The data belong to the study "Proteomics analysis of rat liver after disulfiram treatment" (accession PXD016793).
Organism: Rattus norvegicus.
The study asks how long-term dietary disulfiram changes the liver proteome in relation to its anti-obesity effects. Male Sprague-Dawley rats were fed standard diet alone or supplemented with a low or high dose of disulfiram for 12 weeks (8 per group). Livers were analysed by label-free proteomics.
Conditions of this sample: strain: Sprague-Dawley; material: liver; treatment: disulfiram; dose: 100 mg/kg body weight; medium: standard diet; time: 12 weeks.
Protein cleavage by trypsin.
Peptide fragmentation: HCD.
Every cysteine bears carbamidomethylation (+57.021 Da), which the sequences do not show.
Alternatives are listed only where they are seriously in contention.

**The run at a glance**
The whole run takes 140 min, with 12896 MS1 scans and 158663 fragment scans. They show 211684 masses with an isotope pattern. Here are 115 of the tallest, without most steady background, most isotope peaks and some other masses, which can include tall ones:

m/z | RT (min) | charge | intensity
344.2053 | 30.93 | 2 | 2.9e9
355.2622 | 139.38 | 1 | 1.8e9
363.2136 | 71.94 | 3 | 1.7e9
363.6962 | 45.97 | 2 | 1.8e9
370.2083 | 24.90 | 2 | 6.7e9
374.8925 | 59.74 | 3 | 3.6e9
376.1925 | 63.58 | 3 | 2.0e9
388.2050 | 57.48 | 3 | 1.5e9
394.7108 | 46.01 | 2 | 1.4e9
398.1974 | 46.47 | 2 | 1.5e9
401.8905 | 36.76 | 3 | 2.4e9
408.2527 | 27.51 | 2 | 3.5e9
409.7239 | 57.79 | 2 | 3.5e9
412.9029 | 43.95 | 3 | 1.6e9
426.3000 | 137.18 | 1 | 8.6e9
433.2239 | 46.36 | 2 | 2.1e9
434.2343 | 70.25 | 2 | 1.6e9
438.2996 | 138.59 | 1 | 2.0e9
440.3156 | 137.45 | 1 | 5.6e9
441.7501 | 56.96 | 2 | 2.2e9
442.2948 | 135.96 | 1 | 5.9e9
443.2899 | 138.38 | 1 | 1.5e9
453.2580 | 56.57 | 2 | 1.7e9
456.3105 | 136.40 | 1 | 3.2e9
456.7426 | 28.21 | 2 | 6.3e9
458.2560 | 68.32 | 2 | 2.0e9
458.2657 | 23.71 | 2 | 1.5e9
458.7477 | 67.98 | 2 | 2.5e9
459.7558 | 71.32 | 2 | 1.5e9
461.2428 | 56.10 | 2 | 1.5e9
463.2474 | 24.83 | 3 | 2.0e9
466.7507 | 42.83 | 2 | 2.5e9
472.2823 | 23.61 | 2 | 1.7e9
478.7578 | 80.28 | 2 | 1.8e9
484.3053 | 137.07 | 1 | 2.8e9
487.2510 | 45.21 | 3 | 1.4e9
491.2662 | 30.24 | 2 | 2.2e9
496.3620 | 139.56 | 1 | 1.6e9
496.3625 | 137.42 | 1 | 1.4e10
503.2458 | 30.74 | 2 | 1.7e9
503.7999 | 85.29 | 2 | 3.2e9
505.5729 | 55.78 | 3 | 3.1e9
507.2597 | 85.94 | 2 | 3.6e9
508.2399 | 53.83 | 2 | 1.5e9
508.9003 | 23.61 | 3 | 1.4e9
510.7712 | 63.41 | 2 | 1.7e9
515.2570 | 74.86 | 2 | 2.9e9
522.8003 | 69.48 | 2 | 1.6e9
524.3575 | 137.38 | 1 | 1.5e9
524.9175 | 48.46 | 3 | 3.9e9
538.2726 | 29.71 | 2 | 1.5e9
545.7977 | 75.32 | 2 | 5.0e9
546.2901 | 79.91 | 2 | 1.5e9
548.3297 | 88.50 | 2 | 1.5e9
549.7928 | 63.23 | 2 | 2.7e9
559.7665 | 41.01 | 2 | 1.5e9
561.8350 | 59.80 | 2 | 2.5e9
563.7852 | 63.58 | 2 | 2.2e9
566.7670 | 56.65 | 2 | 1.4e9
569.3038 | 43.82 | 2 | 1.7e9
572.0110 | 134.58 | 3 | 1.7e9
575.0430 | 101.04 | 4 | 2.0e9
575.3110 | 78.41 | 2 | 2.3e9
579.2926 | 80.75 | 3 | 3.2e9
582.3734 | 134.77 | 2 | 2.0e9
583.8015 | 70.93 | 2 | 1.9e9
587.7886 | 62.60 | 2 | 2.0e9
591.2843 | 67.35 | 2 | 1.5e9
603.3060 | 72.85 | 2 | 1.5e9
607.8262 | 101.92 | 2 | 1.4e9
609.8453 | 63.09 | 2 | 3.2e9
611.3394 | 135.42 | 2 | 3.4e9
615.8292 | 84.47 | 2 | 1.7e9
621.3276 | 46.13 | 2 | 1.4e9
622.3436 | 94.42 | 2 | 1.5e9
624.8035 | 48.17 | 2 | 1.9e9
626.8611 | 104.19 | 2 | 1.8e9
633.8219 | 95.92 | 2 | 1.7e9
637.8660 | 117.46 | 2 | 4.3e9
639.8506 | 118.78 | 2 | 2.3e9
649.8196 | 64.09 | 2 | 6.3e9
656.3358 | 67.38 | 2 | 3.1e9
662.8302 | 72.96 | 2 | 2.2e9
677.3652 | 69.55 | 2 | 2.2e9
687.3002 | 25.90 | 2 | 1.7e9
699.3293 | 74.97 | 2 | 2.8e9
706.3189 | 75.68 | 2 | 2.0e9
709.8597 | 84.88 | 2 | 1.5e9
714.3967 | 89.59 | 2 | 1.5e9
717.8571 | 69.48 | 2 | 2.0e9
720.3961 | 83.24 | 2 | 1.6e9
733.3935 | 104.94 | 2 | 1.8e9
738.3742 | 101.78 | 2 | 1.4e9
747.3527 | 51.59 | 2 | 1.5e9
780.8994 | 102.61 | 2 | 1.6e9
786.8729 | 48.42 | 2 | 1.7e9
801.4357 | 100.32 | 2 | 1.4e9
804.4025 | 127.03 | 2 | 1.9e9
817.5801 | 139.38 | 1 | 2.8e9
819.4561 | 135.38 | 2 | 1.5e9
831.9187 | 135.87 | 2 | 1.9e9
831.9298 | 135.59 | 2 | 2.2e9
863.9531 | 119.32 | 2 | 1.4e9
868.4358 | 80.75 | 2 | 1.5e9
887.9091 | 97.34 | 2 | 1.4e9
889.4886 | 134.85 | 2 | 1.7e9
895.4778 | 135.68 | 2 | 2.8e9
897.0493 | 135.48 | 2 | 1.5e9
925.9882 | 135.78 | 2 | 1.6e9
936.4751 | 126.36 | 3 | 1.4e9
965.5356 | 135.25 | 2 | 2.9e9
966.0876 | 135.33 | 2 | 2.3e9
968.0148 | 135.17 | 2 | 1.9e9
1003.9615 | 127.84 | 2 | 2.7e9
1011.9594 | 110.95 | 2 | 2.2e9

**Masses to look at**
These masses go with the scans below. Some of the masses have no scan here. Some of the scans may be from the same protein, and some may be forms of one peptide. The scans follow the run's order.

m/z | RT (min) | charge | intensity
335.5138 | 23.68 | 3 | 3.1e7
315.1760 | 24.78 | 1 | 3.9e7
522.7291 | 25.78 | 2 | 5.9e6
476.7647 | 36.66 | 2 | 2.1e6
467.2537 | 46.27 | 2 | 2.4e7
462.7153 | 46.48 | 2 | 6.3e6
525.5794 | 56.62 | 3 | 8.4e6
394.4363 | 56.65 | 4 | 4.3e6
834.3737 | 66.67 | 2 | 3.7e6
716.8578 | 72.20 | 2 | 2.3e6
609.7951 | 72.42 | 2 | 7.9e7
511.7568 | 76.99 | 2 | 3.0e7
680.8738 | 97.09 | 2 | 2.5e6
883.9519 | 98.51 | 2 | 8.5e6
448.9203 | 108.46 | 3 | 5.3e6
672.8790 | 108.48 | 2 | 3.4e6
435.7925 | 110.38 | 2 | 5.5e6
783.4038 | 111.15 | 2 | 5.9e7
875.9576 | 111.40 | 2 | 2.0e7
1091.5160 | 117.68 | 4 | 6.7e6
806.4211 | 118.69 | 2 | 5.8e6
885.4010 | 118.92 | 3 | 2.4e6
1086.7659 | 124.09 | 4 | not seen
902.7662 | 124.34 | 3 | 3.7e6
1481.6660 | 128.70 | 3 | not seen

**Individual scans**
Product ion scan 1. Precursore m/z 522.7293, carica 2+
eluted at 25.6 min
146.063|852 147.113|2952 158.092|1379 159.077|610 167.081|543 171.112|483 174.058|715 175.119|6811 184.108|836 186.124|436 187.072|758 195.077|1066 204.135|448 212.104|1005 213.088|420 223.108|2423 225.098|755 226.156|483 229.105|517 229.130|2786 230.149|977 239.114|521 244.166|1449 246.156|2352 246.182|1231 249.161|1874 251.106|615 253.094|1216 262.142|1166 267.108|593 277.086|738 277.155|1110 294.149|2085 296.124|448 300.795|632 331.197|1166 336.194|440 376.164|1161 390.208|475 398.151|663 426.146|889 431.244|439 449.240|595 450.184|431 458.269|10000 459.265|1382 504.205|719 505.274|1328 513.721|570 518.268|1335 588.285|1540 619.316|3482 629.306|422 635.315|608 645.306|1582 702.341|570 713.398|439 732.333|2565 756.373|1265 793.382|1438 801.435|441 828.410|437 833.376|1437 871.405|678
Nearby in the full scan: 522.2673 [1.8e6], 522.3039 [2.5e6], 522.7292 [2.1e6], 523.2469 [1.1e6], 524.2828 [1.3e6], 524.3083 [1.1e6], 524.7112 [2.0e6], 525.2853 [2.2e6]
Peak identities: y1 +R 175.119, y3 +QS 390.208, y4 +Q 518.268, y5 +T 619.316, y6 +H 756.373, y7 +D 871.405, b1 +[Acetyl]-M 174.058, b3 +DH 426.146, y1-NH3 158.092, a1 146.063, a3 398.151, p-H2O(2+) 513.721
Leading candidate: [Acetyl]-MDHTQQSR, 99%
Probably co-isolated: NPTSGPCSPK (2+, m/z 522.74): y1 147.113, b2 212.104, y2 244.166, y3 331.197, y5 588.285, y6 645.306, y7 732.333

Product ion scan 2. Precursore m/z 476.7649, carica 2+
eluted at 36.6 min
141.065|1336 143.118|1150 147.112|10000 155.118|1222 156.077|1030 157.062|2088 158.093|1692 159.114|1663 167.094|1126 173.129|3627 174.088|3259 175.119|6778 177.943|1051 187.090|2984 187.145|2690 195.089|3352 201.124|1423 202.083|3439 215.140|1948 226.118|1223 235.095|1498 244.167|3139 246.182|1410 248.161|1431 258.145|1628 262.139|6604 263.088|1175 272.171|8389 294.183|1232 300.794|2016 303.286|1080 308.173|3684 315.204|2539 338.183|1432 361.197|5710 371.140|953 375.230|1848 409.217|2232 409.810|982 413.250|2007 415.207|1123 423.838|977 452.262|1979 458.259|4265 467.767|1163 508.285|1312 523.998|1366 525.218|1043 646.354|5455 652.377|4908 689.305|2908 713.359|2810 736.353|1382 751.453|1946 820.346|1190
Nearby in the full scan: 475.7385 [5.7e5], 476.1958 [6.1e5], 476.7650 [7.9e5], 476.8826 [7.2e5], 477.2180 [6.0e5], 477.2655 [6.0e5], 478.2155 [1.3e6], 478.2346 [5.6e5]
Peak identities: y1 +K 147.112, y2 +P 244.167, y3 +A 315.204, y4 +H 452.262, y6 +SL 652.377, y7 +V 751.453, b2 +NS 202.083, a2 174.088, p-H2O(2+) 467.767, internal SLH 338.183
Leading candidate: NSVSLHAPK, 99%

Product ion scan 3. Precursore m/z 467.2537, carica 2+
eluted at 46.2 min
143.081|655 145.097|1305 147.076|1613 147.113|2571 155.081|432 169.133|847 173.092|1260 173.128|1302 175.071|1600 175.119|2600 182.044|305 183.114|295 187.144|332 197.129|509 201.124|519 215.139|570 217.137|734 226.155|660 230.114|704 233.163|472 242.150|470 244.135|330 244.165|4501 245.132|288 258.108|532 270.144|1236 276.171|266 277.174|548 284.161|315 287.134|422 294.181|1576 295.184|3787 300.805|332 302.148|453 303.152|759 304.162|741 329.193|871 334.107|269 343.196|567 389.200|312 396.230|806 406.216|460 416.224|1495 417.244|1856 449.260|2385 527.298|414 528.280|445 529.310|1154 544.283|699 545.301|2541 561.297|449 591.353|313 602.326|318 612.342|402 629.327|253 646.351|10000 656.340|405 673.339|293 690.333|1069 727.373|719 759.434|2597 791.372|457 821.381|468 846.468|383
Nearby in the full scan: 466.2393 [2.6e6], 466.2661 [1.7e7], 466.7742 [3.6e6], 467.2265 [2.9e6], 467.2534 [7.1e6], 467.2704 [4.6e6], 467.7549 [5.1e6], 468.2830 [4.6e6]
Peak identities: y1 +R 175.119, y2 +E 304.162, y3 +I 417.244, y4 +Q 545.301, y5 +T 646.351, y6 +I 759.434, y7 +S 846.468, b2 +SS 175.071, b4 +IT 389.200, y2-NH3 287.134, y4-H2O 527.298, y4-NH3 528.280, y5-NH3 629.327, b3-H2O 270.144, a2 147.076, internal SI-CO 173.128, internal SI-H2O 183.114, internal IT-CO 187.144, internal IT-H2O 197.129, internal SI 201.124, internal IT 215.139, internal TQ 230.114, internal QI 242.150, internal ITQ 343.196
Leading candidate: SSITQIER, 99%
Probably co-isolated: AADM[Oxidation]LSGPR (2+, m/z 467.23): b2 143.081, b3 258.108, y3 329.193, y4 416.224, y5 529.310, y7 791.372

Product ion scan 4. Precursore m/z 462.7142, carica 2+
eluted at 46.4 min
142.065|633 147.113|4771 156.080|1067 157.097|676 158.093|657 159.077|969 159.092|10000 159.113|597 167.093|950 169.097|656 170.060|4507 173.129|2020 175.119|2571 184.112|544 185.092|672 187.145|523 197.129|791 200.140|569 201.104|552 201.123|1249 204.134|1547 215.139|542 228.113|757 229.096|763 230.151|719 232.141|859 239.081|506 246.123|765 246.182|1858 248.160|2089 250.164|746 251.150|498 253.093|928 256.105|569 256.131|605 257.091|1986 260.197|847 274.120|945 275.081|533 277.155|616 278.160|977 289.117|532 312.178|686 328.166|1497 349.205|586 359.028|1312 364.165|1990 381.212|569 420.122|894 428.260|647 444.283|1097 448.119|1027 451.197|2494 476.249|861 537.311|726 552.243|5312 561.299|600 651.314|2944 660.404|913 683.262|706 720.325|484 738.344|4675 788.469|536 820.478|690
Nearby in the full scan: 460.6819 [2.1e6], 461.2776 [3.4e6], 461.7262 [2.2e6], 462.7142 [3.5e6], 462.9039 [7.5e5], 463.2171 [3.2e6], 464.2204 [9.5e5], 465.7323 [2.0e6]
Peak identities: y1 +K 147.113, y2 +G 204.134, y3 +C 364.165, y4 +S 451.197, y5 +T 552.243, y6 +V 651.314, y7 +S 738.344, b2 +WS 274.120, b2-H2O 256.105, a2 246.123, internal VT-CO 173.129, internal VT 201.123, immonium W 159.092
Leading candidate: WSVTSCGK, 99%

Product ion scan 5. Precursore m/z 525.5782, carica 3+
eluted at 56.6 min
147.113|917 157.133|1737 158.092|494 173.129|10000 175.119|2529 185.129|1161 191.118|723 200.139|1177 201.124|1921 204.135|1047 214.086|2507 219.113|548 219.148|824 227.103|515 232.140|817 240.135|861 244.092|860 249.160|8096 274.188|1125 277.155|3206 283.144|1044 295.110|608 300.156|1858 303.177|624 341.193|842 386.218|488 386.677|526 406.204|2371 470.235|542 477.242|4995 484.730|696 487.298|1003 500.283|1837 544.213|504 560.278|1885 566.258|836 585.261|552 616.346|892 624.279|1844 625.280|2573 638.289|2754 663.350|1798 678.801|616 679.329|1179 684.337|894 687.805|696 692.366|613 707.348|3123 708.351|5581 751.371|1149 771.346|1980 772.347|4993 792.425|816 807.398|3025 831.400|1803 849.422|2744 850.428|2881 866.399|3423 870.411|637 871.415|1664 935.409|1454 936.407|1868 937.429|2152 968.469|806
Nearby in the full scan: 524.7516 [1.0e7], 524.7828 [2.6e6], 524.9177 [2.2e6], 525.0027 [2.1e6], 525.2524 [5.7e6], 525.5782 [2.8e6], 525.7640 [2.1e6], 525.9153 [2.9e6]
Peak identities: y1 +K 147.113, y2 +G 204.135, y3 +H 341.193, y4 +E 470.235, y5 +D 585.261, y6 +V 684.337, y7 +F 831.400, y8 +H 968.469, y8(2+) 484.730, y9(2+) +Y 566.258, y11(2+) +EN 687.805, b2 +SL 201.124, y11-H2O(2+) 678.801, a2 173.129
Leading candidate: SLENYHFVDEHGK, 99%
Probably co-isolated: AKWYPEVR (2+, m/z 524.78): y1 175.119, b2 200.139, y2 274.188, b3 386.218, y4 500.283, y5 663.350, y6 849.422

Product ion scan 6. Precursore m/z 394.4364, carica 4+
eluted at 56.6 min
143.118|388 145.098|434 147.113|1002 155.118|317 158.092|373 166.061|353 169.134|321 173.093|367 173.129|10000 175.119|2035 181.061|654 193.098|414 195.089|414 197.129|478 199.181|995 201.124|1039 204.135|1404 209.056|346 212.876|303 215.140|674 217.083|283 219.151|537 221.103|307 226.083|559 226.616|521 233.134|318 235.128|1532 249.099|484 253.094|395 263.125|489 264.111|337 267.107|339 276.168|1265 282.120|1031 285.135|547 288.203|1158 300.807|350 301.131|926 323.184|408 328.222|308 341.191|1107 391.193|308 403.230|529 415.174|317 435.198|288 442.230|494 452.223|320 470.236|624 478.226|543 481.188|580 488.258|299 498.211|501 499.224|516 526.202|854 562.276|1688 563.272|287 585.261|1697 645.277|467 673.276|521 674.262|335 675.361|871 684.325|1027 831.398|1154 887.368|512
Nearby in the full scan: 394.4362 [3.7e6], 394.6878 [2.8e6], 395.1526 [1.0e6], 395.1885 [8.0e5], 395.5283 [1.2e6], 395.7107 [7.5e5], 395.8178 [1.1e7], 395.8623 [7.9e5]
The same neutral mass as scan 5, in a different charge state and at about the same time. Shared peaks include scan 5's b2, y1, y2, y3, y4, y5, y6 and y7.
Peak identities: y1 +K 147.113, y2 +G 204.135, y3 +H 341.191, y4 +E 470.236, y5 +D 585.261, y6 +V 684.325, y7 +F 831.398, b2 +SL 201.124, y3-H2O 323.184, y4-H2O 452.223, y4-H2O(2+) 226.616, a2 173.129, internal NYH 415.174
Leading candidate: SLENYHFVDEHGK, 99%

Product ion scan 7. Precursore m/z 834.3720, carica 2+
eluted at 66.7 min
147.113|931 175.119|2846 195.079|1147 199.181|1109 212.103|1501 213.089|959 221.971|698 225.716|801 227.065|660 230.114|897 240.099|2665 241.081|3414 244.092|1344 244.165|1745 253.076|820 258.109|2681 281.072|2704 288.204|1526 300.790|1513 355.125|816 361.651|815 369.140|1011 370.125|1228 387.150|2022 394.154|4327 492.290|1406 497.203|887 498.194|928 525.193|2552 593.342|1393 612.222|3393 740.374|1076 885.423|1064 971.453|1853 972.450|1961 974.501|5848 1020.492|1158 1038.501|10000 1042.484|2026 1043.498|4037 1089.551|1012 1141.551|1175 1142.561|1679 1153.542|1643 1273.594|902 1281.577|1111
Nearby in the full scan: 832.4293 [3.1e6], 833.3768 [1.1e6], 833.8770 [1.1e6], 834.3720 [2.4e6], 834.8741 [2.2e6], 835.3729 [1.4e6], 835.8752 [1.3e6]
Peak identities: y1 +R 175.119, y2 +L 288.204, y4 +GF 492.290, y5 +T 593.342, y6 +M[Oxidation] 740.374, y9 +PSN 1038.501, y10 +D 1153.542, y11 +Q 1281.577, b2 +QE 258.109, b3 +E 387.150, y9-CH4SO 974.501, y9-H2O 1020.492, b2-H2O 240.099, b2-NH3 241.081, b3-H2O 369.140, b3-NH3 370.125, b4-H2O 497.203, b5-H2O 612.222, a2 230.114, internal DP 213.089, internal QD 244.092
Leading candidate: QEEQDPSNM[Oxidation]TGFLR, 99%

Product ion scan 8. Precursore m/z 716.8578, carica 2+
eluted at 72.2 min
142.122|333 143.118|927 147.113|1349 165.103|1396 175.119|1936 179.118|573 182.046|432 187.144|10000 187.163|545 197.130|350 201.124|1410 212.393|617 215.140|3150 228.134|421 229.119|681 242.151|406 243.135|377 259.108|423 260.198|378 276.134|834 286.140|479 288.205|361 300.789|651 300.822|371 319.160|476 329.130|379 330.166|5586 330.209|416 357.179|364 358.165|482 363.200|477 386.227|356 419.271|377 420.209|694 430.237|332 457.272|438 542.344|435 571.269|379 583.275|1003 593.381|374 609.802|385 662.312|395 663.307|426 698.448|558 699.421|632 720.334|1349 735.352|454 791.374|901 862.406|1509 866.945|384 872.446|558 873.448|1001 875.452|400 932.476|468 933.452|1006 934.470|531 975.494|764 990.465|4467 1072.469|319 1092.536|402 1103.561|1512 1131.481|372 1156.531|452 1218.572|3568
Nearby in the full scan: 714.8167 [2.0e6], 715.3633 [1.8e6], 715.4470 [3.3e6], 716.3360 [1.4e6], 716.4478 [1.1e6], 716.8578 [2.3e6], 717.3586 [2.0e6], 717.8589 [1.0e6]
Peak identities: y1 +K 147.113, y3 +GD 319.160, y4 +T 420.209, y5 +Y 583.275, y6 +H 720.334, y7 +A 791.374, y8 +A 862.406, y9 +A 933.452, y10 +G 990.465, y11 +L 1103.561, y12 +D 1218.572, y12(2+) 609.802, b2 +TI 215.140, b3 +D 330.166, b2-H2O 197.130, a2 187.144, internal ID-CO 201.124, internal ID 229.119, internal LGA 242.151, internal DLG 286.140, internal DLGA 357.179
Leading candidate: TIDLGAAAHYTGDK, 99%

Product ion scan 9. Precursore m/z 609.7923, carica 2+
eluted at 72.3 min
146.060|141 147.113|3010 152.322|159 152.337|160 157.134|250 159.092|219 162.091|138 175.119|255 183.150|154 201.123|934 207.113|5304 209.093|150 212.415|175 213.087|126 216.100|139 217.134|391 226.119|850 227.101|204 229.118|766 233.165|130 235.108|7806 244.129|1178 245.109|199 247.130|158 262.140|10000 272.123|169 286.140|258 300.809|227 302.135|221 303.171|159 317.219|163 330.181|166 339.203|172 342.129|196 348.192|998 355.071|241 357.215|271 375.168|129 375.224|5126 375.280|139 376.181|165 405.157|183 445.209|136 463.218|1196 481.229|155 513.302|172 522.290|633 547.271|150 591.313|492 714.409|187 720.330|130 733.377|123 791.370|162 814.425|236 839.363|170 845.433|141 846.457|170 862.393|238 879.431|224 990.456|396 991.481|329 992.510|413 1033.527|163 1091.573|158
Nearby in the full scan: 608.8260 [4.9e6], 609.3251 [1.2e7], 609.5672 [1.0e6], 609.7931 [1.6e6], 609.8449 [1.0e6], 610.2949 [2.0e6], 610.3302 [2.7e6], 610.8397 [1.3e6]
Compared with scan 8, this peptide measures about 214.13 Da lighter. The peaks in common include scan 8's y1, y6, y7 and y10.
Peak identities: y1 +K 147.113, y2 +D 262.140, y6 720.330, y7 +A 791.370, y10 +GAA 990.456, b2 +DL 229.118, b3 +G 286.140, y2-H2O 244.129, y3-NH3 302.135, a2 201.123
Leading candidate: DLGAAAHYTGDK, 99%

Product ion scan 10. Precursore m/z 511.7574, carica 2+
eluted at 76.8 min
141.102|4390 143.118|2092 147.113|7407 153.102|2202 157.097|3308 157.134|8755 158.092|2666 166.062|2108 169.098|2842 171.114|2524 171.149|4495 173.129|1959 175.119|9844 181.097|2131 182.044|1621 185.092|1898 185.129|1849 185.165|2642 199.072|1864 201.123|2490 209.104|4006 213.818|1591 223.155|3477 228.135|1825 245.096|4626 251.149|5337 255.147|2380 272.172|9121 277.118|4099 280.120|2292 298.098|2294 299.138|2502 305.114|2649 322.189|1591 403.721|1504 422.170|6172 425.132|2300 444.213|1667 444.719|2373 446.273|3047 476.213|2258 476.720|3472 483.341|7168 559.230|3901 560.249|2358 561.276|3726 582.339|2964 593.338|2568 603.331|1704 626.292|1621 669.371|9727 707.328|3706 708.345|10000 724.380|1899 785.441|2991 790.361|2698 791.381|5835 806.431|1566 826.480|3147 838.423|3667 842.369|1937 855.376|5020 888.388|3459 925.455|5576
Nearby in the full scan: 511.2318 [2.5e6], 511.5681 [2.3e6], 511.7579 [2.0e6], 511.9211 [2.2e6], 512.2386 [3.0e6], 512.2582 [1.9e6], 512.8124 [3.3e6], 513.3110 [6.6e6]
Peak identities: y1 +R 175.119, y5 593.338, y6 +M 724.380, y7 +N 838.423, y8 +S 925.455, b2 +PS 185.092, b3 +N 299.138, y1-NH3 158.092, a2 157.097
Leading candidate: PSNMTGFLR, 80% or DTHSLFFR, 5%

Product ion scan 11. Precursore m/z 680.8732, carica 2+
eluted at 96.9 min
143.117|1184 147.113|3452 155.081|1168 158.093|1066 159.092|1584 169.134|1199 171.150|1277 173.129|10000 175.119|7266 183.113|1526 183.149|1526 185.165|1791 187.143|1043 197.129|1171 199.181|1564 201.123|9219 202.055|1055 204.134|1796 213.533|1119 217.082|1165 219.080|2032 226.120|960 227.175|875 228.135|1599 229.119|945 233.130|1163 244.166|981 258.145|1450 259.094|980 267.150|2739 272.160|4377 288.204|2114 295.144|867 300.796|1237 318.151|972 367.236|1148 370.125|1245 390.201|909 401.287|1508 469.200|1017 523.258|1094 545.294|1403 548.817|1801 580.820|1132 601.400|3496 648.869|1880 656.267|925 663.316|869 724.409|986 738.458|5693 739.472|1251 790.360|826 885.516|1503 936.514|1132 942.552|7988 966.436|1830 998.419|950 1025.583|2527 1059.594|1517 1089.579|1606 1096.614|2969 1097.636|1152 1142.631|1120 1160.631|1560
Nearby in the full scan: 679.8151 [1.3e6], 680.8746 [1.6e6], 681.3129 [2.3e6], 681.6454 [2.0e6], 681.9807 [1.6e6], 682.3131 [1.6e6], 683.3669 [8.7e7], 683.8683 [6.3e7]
Peak identities: y1 +R 175.119, y2 +I 288.204, y3 +I 401.287, y5 +SL 601.400, y6 +H 738.458, y7 +F 885.516, y8 +G 942.552, y9 +M[Oxidation] 1089.579, y9(2+) 545.294, y10 +A 1160.631, y10(2+) 580.820, b2 +SL 201.123, b3 +A 272.160, y1-NH3 158.093, y9-CH4SO 1025.583, y10-H2O 1142.631, y10-CH4SO(2+) 548.817, b2-H2O 183.113, a2 173.129, a3 244.166, p-CH4SO(2+) 648.869, internal LI-CO 199.181, internal AM[Oxidation] 219.080, internal LI 227.175
Leading candidate: SLAM[Oxidation]GFHSLIIR, 99%

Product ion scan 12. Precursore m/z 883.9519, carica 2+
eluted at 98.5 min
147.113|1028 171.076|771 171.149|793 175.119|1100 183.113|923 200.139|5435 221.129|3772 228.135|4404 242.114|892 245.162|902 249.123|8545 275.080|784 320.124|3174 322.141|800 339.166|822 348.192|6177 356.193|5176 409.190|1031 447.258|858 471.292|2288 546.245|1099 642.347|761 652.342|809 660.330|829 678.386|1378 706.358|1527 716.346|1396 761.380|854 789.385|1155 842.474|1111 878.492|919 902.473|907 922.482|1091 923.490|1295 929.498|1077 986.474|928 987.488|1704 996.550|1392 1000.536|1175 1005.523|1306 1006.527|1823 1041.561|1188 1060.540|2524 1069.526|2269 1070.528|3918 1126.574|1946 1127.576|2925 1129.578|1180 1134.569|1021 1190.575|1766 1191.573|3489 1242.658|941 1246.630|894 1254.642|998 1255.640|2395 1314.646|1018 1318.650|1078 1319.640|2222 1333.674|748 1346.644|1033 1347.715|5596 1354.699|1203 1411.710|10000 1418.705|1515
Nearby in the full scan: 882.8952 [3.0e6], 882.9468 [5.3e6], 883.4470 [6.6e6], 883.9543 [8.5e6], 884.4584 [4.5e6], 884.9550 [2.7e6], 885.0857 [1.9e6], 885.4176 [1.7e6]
Peak identities: y1 +K 147.113, y6 678.386, y8 +TV 878.492, y9 +Y 1041.561, y12 +GSE 1314.646, y13 +P 1411.710, y13(2+) 706.358, b2 +NL 228.135, b3 +Q 356.193, b11 1190.575, y13-CH4SO 1347.715, y14-H2O(2+) 761.380, b3-NH3 339.166, a2 200.139, internal PGS 242.114
Leading candidate: NLQPGSEYTVTLM[Oxidation]AVK, 99%

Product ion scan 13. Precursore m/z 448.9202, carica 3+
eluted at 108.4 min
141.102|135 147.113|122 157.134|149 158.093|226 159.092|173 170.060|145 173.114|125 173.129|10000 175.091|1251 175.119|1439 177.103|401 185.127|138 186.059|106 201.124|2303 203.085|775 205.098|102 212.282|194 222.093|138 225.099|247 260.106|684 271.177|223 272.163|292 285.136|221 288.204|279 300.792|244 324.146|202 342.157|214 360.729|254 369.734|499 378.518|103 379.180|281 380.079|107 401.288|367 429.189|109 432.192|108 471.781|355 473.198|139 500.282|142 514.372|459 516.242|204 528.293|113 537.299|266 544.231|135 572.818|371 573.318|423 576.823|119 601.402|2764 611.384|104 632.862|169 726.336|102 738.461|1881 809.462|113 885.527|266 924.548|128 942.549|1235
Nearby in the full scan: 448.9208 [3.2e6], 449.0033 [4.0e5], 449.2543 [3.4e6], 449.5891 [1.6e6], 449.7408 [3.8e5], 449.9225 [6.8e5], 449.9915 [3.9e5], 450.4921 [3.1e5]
Relative to scan 11, this peptide measures about 15.99 Da lighter. Recurring here: that scan's b3, y1, y2, y3, y5, y6, y7 and y8. Moved by the same mass, divided by the ion's charge: scan 11's y9(2+) to 537.299, y10(2+) to 572.818.
Peak identities: y1 +R 175.119, y2 +I 288.204, y3 +I 401.288, y4 +L 514.372, y5 +S 601.402, y6 +H 738.461, y6(2+) 369.734, y7 +F 885.527, y8 +G 942.549, y8(2+) 471.781, y9(2+) +M 537.299, y10(2+) +A 572.818, b2 +SL 201.124, b3 +A 272.163, y1-NH3 158.093, y2-NH3 271.177, y6-H2O(2+) 360.729, y8-H2O 924.548, y9-H2O(2+) 528.293, b7-H2O 726.336, a2 173.129, internal LA-CO 157.134, internal AM-CO 175.091, internal GF-CO 177.103, internal LA 185.127, internal AM 203.085, internal GF 205.098, internal HS 225.099, internal AMG 260.106, internal FH 285.136, internal GFH 342.157, internal GFHS 429.189, internal MGFH 473.198, y10(2+) iso1 573.318
Leading candidate: SLAMGFHSLIIR, 99%

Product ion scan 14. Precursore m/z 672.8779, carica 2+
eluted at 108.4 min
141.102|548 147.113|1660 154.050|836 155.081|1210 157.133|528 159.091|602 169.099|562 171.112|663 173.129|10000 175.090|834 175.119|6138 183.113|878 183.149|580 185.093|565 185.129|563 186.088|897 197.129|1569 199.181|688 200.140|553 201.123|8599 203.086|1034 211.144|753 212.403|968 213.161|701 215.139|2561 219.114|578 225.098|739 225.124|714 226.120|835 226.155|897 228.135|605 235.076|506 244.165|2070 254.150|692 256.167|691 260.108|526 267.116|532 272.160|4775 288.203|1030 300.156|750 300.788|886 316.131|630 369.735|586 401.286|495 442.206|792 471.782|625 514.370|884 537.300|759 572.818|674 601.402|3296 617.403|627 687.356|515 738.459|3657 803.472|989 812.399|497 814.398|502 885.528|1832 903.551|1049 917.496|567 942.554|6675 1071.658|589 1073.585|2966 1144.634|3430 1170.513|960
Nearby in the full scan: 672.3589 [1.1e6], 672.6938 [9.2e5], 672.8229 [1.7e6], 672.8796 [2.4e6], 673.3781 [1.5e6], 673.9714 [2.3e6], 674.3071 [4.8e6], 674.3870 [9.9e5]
The same neutral mass as scan 13, at another charge and at about the same time. Shared peaks include that scan's y5, y6, y6(2+), y7, y8, y8(2+), y9(2+) and y10(2+).
Peak identities: y1 +R 175.119, y2 +I 288.203, y3 +I 401.286, y4 +L 514.370, y5 +S 601.402, y6 +H 738.459, y6(2+) 369.735, y7 +F 885.528, y8 +G 942.554, y8(2+) 471.782, y9 +M 1073.585, y9(2+) 537.300, y10 +A 1144.634, y10(2+) 572.818, b2 +SL 201.123, b3 +A 272.160, b2-H2O 183.113, b3-H2O 254.150, b5-H2O 442.206, a2 173.129, a3 244.165, internal LA-CO 157.133, internal AM-CO 175.090, internal LA 185.129, internal AM 203.086, internal HS 225.098, internal AMG 260.108
Leading candidate: SLAMGFHSLIIR, 99%

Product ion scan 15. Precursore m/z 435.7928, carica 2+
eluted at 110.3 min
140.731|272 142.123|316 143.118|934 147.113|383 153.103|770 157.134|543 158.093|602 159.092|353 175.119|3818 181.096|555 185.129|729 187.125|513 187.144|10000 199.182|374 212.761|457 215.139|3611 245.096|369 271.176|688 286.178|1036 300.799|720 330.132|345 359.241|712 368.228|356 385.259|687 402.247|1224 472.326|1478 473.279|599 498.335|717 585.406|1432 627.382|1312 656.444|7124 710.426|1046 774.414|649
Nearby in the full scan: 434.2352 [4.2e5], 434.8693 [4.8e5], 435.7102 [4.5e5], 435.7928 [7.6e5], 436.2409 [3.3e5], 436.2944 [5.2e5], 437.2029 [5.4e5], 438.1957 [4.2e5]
Peak identities: y1 +R 175.119, y3 +AL 359.241, y4 +L 472.326, y5 +I 585.406, y6 +A 656.444, b2 +TL 215.139, b3 +A 286.178, y1-NH3 158.093, y2-NH3 271.176, a2 187.144, internal LA-CO 157.134, internal LA 185.129
Leading candidate: TLAILALR, 98%

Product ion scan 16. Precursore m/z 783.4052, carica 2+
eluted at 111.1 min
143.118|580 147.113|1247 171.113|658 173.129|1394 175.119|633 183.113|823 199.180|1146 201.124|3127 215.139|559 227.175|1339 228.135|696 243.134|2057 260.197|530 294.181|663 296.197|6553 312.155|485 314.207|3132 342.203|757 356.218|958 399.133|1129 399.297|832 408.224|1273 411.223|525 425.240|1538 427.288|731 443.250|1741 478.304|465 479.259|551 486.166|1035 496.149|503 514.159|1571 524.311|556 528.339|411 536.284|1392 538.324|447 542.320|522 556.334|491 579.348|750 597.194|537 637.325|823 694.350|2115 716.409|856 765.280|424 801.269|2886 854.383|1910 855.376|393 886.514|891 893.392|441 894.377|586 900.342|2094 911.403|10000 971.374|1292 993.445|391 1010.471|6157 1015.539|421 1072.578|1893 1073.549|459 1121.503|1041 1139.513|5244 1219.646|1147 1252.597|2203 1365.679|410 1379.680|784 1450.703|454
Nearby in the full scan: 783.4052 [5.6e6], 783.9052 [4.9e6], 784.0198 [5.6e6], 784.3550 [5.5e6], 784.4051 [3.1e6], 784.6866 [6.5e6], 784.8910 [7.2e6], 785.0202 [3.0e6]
Peak identities: y1 +K 147.113, y2 +F 294.181, y3 +N 408.224, y4 +A 479.259, y5 +G 536.284, y6 +T 637.325, y7 +G 694.350, y8 +C 854.383, y9 +G 911.403, y10 +V 1010.471, y11 +E 1139.513, y12 +L 1252.597, y13 +L 1365.679, b2 +LS 201.124, b3 +L 314.207, b4 +L 427.288, b5 +E 556.334, y9-H2O 893.392, y9-NH3 894.377, y10-NH3 993.445, y11-H2O 1121.503, b2-H2O 183.113, b3-H2O 296.197, b5-H2O 538.324, a2 173.129, a4 399.297, a5 528.339, internal LL-CO 199.180, internal LE-CO 215.139, internal LL 227.175, internal LE 243.134, internal LEV 342.203, internal LLE 356.218, internal SLLE 443.250
Leading candidate: LSLLEVGCGTGANFK, 99%

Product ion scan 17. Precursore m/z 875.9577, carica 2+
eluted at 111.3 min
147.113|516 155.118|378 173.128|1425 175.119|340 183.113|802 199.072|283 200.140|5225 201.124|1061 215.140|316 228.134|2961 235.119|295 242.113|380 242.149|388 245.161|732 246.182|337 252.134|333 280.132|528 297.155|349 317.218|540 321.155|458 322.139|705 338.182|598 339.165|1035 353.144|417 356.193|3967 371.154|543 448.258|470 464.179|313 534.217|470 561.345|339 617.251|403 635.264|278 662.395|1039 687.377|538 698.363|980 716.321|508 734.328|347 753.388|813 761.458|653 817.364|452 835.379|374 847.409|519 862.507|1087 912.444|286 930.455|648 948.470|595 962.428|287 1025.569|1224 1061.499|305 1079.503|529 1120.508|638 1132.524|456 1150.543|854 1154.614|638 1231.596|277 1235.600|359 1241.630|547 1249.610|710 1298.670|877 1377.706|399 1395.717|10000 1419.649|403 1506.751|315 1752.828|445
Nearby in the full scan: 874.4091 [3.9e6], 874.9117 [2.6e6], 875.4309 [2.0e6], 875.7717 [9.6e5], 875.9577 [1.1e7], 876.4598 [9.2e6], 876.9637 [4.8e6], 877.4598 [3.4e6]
Compared with scan 12, this peptide measures about 15.99 Da lighter. Recurring here: that scan's b2, b3 and y1. Moved by the same mass: that scan's y6 to 662.395, y8 to 862.507, y9 to 1025.569, y12 to 1298.670, y13 to 1395.717.
Peak identities: y1 +K 147.113, y2 +V 246.182, y3 +A 317.218, y4 +M 448.258, y5 +L 561.345, y6 +T 662.395, y7 +V 761.458, y8 +T 862.507, y9 +Y 1025.569, y10 +E 1154.614, y12 +GS 1298.670, y13 +P 1395.717, y13(2+) 698.363, b2 +NL 228.134, b3 +Q 356.193, y13-H2O 1377.706, y14-NH3 1506.751, y14-H2O(2+) 753.388, b3-H2O 338.182, b3-NH3 339.165, a2 200.140, internal TV-CO 173.128, internal TV-H2O 183.113, internal TV 201.124, internal TL 215.140, internal PGS 242.113, internal LQ 242.149, internal PGSE 371.154, internal PGSEY 534.217, internal PGSEYT 635.264
Leading candidate: NLQPGSEYTVTLMAVK, 99%

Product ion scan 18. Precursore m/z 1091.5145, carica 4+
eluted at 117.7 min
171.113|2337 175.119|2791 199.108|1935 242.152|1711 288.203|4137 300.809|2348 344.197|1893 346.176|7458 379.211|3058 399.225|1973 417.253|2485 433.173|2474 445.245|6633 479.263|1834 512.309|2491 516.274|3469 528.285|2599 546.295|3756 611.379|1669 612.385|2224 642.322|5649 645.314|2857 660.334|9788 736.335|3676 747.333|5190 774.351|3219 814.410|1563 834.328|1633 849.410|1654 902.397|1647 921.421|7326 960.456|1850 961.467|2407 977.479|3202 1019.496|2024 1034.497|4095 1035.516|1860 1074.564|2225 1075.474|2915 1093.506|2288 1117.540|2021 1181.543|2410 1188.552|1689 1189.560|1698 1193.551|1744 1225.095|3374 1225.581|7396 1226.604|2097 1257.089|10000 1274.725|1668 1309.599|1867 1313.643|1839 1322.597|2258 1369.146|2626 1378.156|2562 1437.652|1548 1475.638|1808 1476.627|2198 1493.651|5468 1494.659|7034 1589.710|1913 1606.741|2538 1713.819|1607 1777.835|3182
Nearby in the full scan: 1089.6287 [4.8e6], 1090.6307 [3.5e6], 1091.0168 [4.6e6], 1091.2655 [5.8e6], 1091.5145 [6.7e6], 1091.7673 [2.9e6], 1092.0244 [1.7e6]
Peak identities: y1 +R 175.119, y3 +GF 379.211, y4 +H 516.274, y5 +E 645.314, y6 +E 774.351, y7 +F 921.421, y8 +I 1034.497, y9 +M[Oxidation] 1181.543, y10 +Q 1309.599, y11 +Q 1437.652, y12 +G 1494.659, y15 +PSV 1777.835, y22(2+) 1257.089, y23(2+) +L 1313.643, b2 +PT 199.108, b3 +F 346.176, b4 +V 445.245, b5 +T 546.295, b6 +N 660.334, b8 +PG 814.410, b9 +Y 977.479, b11 +DT 1193.551, b12 +E 1322.597, b14 +NG 1493.651, b15 +I 1606.741, y9-CH4SO 1117.540, y22-CH4SO(2+) 1225.095, y24-NH3(2+) 1369.146, b5-H2O 528.285, b6-H2O 642.322, b9-NH3 960.456, b10-NH3 1075.474, b14-H2O 1475.638, b14-NH3 1476.627, b15-NH3 1589.710, a2 171.113, a4 417.253, internal IQ 242.152, internal PGYD 433.173, b9-NH3 iso1 961.467
Leading candidate: PTFVTNPGYDTENGIQLPGTSHQQPSVGQQM[Oxidation]IFEEHGFR with an M+3 precursor, 45% or TPFVTNPGYDTENGIQLPGTSHQQPSVGQQM[Oxidation]IFEEHGFR with an M+3 precursor, 15% or TPFVTNPGYDTENGIQ[Deamidated]LPGTSHQQPSVGQQM[Oxidation]IFEEHGFR with an M+2 precursor, 10%

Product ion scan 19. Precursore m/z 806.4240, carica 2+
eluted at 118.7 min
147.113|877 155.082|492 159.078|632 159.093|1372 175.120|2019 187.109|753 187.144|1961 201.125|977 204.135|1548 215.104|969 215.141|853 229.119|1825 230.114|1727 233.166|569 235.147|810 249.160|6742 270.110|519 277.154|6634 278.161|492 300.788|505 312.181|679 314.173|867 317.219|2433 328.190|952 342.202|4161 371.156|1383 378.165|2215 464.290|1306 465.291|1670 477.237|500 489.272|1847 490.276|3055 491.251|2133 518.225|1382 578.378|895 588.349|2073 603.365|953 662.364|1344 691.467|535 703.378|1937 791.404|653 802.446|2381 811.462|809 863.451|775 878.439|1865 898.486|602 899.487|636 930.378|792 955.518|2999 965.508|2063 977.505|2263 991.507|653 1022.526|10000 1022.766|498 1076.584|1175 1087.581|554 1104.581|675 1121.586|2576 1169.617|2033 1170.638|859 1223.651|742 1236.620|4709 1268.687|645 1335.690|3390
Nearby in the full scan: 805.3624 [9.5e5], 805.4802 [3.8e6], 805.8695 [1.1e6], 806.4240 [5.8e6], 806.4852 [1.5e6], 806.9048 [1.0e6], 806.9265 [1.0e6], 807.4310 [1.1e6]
Peak identities: y1 +R 175.120, y5 588.349, y6 +D 703.378, y7 +V 802.446, y8 +Y 965.508, y9 +G 1022.526, y10 +V 1121.586, y11 +D 1236.620, y12 +V 1335.690, b2 +IY 277.154, b4 +VD 491.251, y10-NH3 1104.581, a2 249.160, internal SV 187.109, internal DL-CO 201.125, internal VD 215.104, internal DL 229.119, internal VDV 314.173, internal YVD 378.165, internal YVDV 477.237
Leading candidate: IYVDVGYVDLNSVR, 99%

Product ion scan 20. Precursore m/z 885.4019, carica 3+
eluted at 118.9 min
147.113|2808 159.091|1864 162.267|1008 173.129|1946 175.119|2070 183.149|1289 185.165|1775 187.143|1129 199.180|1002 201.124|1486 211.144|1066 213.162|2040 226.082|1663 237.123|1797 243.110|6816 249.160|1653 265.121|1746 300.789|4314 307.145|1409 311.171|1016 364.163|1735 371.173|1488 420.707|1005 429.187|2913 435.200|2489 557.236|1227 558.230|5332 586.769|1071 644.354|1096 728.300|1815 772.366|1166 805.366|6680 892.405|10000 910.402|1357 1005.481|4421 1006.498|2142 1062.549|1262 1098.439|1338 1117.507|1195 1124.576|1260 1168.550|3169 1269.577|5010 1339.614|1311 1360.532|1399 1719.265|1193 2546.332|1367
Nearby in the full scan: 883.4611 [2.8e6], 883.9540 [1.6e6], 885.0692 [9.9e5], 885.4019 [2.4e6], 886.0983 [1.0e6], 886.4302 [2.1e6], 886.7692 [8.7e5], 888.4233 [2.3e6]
Peak identities: y1 +K 147.113, y2 +C 307.145, y3 +G 364.163, y4 +A 435.200, y7 +PCL 805.366, y8 +S 892.405, y9 +I 1005.481, y10 +Y 1168.550, y11 +T 1269.577, b2 +NQ 243.110, b3 +W 429.187, b4 +E 558.230, b2-NH3 226.082, b7-H2O 910.402, internal VT-CO 173.129, internal PI-CO 183.149, internal VT 201.124, internal PI 211.144, internal PIC 371.173, internal PICGE 557.236, immonium W 159.091
Leading candidate: NQWEPICGENGVTYISPCLAGCK with an M+1 precursor, 95%

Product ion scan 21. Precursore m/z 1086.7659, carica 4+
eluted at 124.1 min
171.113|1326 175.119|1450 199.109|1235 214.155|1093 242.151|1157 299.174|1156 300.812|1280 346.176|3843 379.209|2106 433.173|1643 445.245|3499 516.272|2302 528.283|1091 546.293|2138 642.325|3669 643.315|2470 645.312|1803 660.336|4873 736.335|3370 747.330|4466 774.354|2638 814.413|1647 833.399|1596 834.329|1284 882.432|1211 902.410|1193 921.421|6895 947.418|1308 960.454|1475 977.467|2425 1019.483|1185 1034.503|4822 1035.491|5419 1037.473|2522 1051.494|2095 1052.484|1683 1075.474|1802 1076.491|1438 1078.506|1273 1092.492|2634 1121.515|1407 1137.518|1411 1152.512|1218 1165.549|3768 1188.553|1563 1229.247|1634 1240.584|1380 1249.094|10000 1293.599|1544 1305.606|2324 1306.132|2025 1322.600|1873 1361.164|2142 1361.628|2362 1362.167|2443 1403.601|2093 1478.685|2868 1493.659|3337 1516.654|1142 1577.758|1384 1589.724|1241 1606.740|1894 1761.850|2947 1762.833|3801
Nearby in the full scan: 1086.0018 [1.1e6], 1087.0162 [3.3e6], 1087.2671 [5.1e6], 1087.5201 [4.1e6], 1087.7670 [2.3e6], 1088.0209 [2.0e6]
Peak identities: y1 +R 175.119, y3 +GF 379.209, y4 +H 516.272, y5 +E 645.312, y6 +E 774.354, y7 +F 921.421, y8 +I 1034.503, y9 +M 1165.549, y10 +Q 1293.599, y12 +GQ 1478.685, y13 +V 1577.758, y15 +PS 1761.850, y19(2+) 1121.515, y22(2+) +PGT 1249.094, b2 +TP 199.109, b3 +F 346.176, b4 +V 445.245, b5 +T 546.293, b6 +N 660.336, b8 +PG 814.413, b9 +Y 977.467, b10 +D 1092.492, b12 +TE 1322.600, b14 +NG 1493.659, b15 +I 1606.740, y22-NH3(2+) 1240.584, y24-NH3(2+) 1361.164, b5-H2O 528.283, b6-H2O 642.325, b6-NH3 643.315, b9-NH3 960.454, b10-NH3 1075.474, b15-NH3 1589.724, a2 171.113, internal IQ-CO 214.155, internal IQ 242.151, internal GIQ 299.174, internal PGYD 433.173
Leading candidate: TPFVTNPGYDTENGIQLPGTSHQQPSVGQQMIFEEHGFR, 80% or PTFVTNPGYDTENGIQLPGTSHQQPSVGQQMIFEEHGFR, 20%

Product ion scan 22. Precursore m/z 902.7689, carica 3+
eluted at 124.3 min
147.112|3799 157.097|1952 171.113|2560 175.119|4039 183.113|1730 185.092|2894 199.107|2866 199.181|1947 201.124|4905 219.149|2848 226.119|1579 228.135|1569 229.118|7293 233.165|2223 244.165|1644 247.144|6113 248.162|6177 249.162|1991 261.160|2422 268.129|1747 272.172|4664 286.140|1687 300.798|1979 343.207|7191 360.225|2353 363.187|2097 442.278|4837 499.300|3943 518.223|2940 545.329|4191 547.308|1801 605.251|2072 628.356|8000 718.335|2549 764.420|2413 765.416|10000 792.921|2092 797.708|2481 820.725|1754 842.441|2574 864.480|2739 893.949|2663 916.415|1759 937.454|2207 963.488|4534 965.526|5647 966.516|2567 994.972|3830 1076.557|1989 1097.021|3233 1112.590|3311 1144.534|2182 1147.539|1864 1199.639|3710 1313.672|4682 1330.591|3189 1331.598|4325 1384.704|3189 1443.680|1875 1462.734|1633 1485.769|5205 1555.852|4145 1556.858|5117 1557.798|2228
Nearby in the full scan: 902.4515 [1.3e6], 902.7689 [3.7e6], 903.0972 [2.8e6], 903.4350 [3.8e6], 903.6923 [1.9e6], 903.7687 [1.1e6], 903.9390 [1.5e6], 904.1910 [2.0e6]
Peak identities: y1 +R 175.119, y2 +P 272.172, y3 +A 343.207, y4 +V 442.278, y5 +W 628.356, y6 +H 765.416, y7 +V 864.480, y8 +T 965.526, y9 +F 1112.590, y10 +S 1199.639, y11 +N 1313.672, y12 +A 1384.704, y13 +T 1485.769, y14(2+) +V 792.921, y16(2+) +SD 893.949, y17(2+) +S 937.454, y18(2+) +D 994.972, y20(2+) +GF 1097.021, y21(2+) +T 1147.539, b2 +LD 229.118, b7 718.335, a2 201.124, internal SP-CO 157.097, internal VA 171.113, internal SP 185.092, internal PT 199.107, internal SPT-H2O 268.129, internal SPT 286.140, internal PTGFD 518.223
Leading candidate: LDSPTGFDSSDVTANSFTVHWVAPR, 99%

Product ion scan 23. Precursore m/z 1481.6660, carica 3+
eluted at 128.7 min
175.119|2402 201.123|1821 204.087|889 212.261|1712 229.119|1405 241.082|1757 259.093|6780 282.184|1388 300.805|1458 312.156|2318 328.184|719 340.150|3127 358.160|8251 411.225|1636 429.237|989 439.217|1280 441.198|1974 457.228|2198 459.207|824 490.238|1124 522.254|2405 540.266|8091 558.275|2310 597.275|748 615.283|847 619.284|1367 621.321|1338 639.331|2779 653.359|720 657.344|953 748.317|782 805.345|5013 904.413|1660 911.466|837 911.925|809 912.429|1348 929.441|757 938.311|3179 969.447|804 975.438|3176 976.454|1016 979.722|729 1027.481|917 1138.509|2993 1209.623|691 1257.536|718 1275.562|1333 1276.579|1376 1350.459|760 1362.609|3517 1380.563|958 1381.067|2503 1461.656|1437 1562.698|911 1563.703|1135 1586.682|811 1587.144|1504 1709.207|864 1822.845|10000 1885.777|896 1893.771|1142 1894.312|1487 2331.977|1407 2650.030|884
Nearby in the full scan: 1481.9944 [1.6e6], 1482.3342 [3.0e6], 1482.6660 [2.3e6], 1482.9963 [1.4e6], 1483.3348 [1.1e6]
Peak identities: y1 +R 175.119, y3 +WE 490.238, y4 +E 619.284, y5 +E 748.317, y6 +G 805.345, y7 +V 904.413, y8 +A 975.438, y9 +Y 1138.509, y10 +H 1275.562, y11 +S 1362.609, y12 +V 1461.656, y13 +T 1562.698, y15 +PY 1822.845, y15(2+) 911.925, y16(2+) +D 969.447, y19 +SCF 2331.977, y23(2+) 1380.563, y27(2+) 1586.682, b2 +EE 259.093, b3 +V 358.160, b4 +V 457.228, b5 +T 558.275, b6 +V 657.344, b9 +GNT 929.441, b2-H2O 241.082, b3-H2O 340.150, b4-H2O 439.217, b5-H2O 540.266, b6-H2O 639.331, b9-NH3 912.429, internal VT 201.123, internal EV 229.119, internal EVV 328.184, y23(2+) iso1 1381.067, y13 iso1 1563.703
Leading candidate: EEVVTVGNTVNEGLNQPTDDSCFDPYTVSHYAVGEEWER, 99%

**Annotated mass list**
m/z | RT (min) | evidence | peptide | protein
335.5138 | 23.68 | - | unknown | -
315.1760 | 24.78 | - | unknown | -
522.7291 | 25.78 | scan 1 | [Acetyl]-MDHTQQSR | Slco1b2
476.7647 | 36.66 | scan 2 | NSVSLHAPK | Slco1b2
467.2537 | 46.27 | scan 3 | SSITQIER | Slco1b2
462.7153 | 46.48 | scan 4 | WSVTSCGK | Slco1b2
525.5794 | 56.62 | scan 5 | SLENYHFVDEHGK | Clint1
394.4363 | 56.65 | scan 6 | SLENYHFVDEHGK | Clint1
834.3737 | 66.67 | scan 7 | QEEQDPSNM[Oxidation]TGFLR | Slco1b2
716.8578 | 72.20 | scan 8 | TIDLGAAAHYTGDK | Clint1
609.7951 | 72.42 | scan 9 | DLGAAAHYTGDK | Clint1
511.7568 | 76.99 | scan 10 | PSNMTGFLR (uncertain) | Slco1b2, if the peptide is right
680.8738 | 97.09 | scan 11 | SLAM[Oxidation]GFHSLIIR | Slco1b2
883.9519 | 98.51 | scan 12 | NLQPGSEYTVTLM[Oxidation]AVK | Fn1
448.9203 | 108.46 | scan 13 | SLAMGFHSLIIR | Slco1b2
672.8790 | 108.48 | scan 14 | SLAMGFHSLIIR | Slco1b2
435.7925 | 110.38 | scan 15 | TLAILALR | Tmt1a
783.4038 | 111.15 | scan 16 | LSLLEVGCGTGANFK | Tmt1a
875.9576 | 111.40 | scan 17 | NLQPGSEYTVTLMAVK | Fn1
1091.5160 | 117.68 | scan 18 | PTFVTNPGYDTENGIQLPGTSHQQPSVGQQM[Oxidation]IFEEHGFR with an M+3 precursor (only a guess) | -
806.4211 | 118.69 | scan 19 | IYVDVGYVDLNSVR | Slco1b2
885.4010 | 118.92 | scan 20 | NQWEPICGENGVTYISPCLAGCK with an M+1 precursor | Slco1b2
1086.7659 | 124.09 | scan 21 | TPFVTNPGYDTENGIQLPGTSHQQPSVGQQMIFEEHGFR (uncertain) | Fn1, if the peptide is right
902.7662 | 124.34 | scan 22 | LDSPTGFDSSDVTANSFTVHWVAPR | Fn1
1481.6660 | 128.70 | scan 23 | EEVVTVGNTVNEGLNQPTDDSCFDPYTVSHYAVGEEWER | Fn1

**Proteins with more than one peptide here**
- Scans 1, 2, 3, 4, 7, 11, 13, 14, 19 and 20: 8 peptides of Solute carrier organic anion transporter family member 1B2 (Slco1b2, Q9QZX8). These scans cover residues 1-8, 50-57, 230-243, 289-297, 311-324, 465-487, 563-574 and 596-603 of its 687 residues. Scan 10 may belong here too.
- Scans 5, 6, 8 and 9: 3 peptides of Clathrin interactor 1 (Clint1, A0A0G2JW94). These scans cover residues 110-122 and 284-297 of its 623 residues.
- Scans 12, 17, 22 and 23: 3 peptides of Fibronectin (Fn1, P04937). These scans cover residues 1054-1069, 1448-1472 and 2275-2313 of its 2477 residues. Scan 21 may belong here too.
- Scans 15 and 16: 2 peptides of Thiol methyltransferase 1A (Tmt1a, Q3KRE2). These scans cover residues 2-9 and 72-86 of its 252 residues.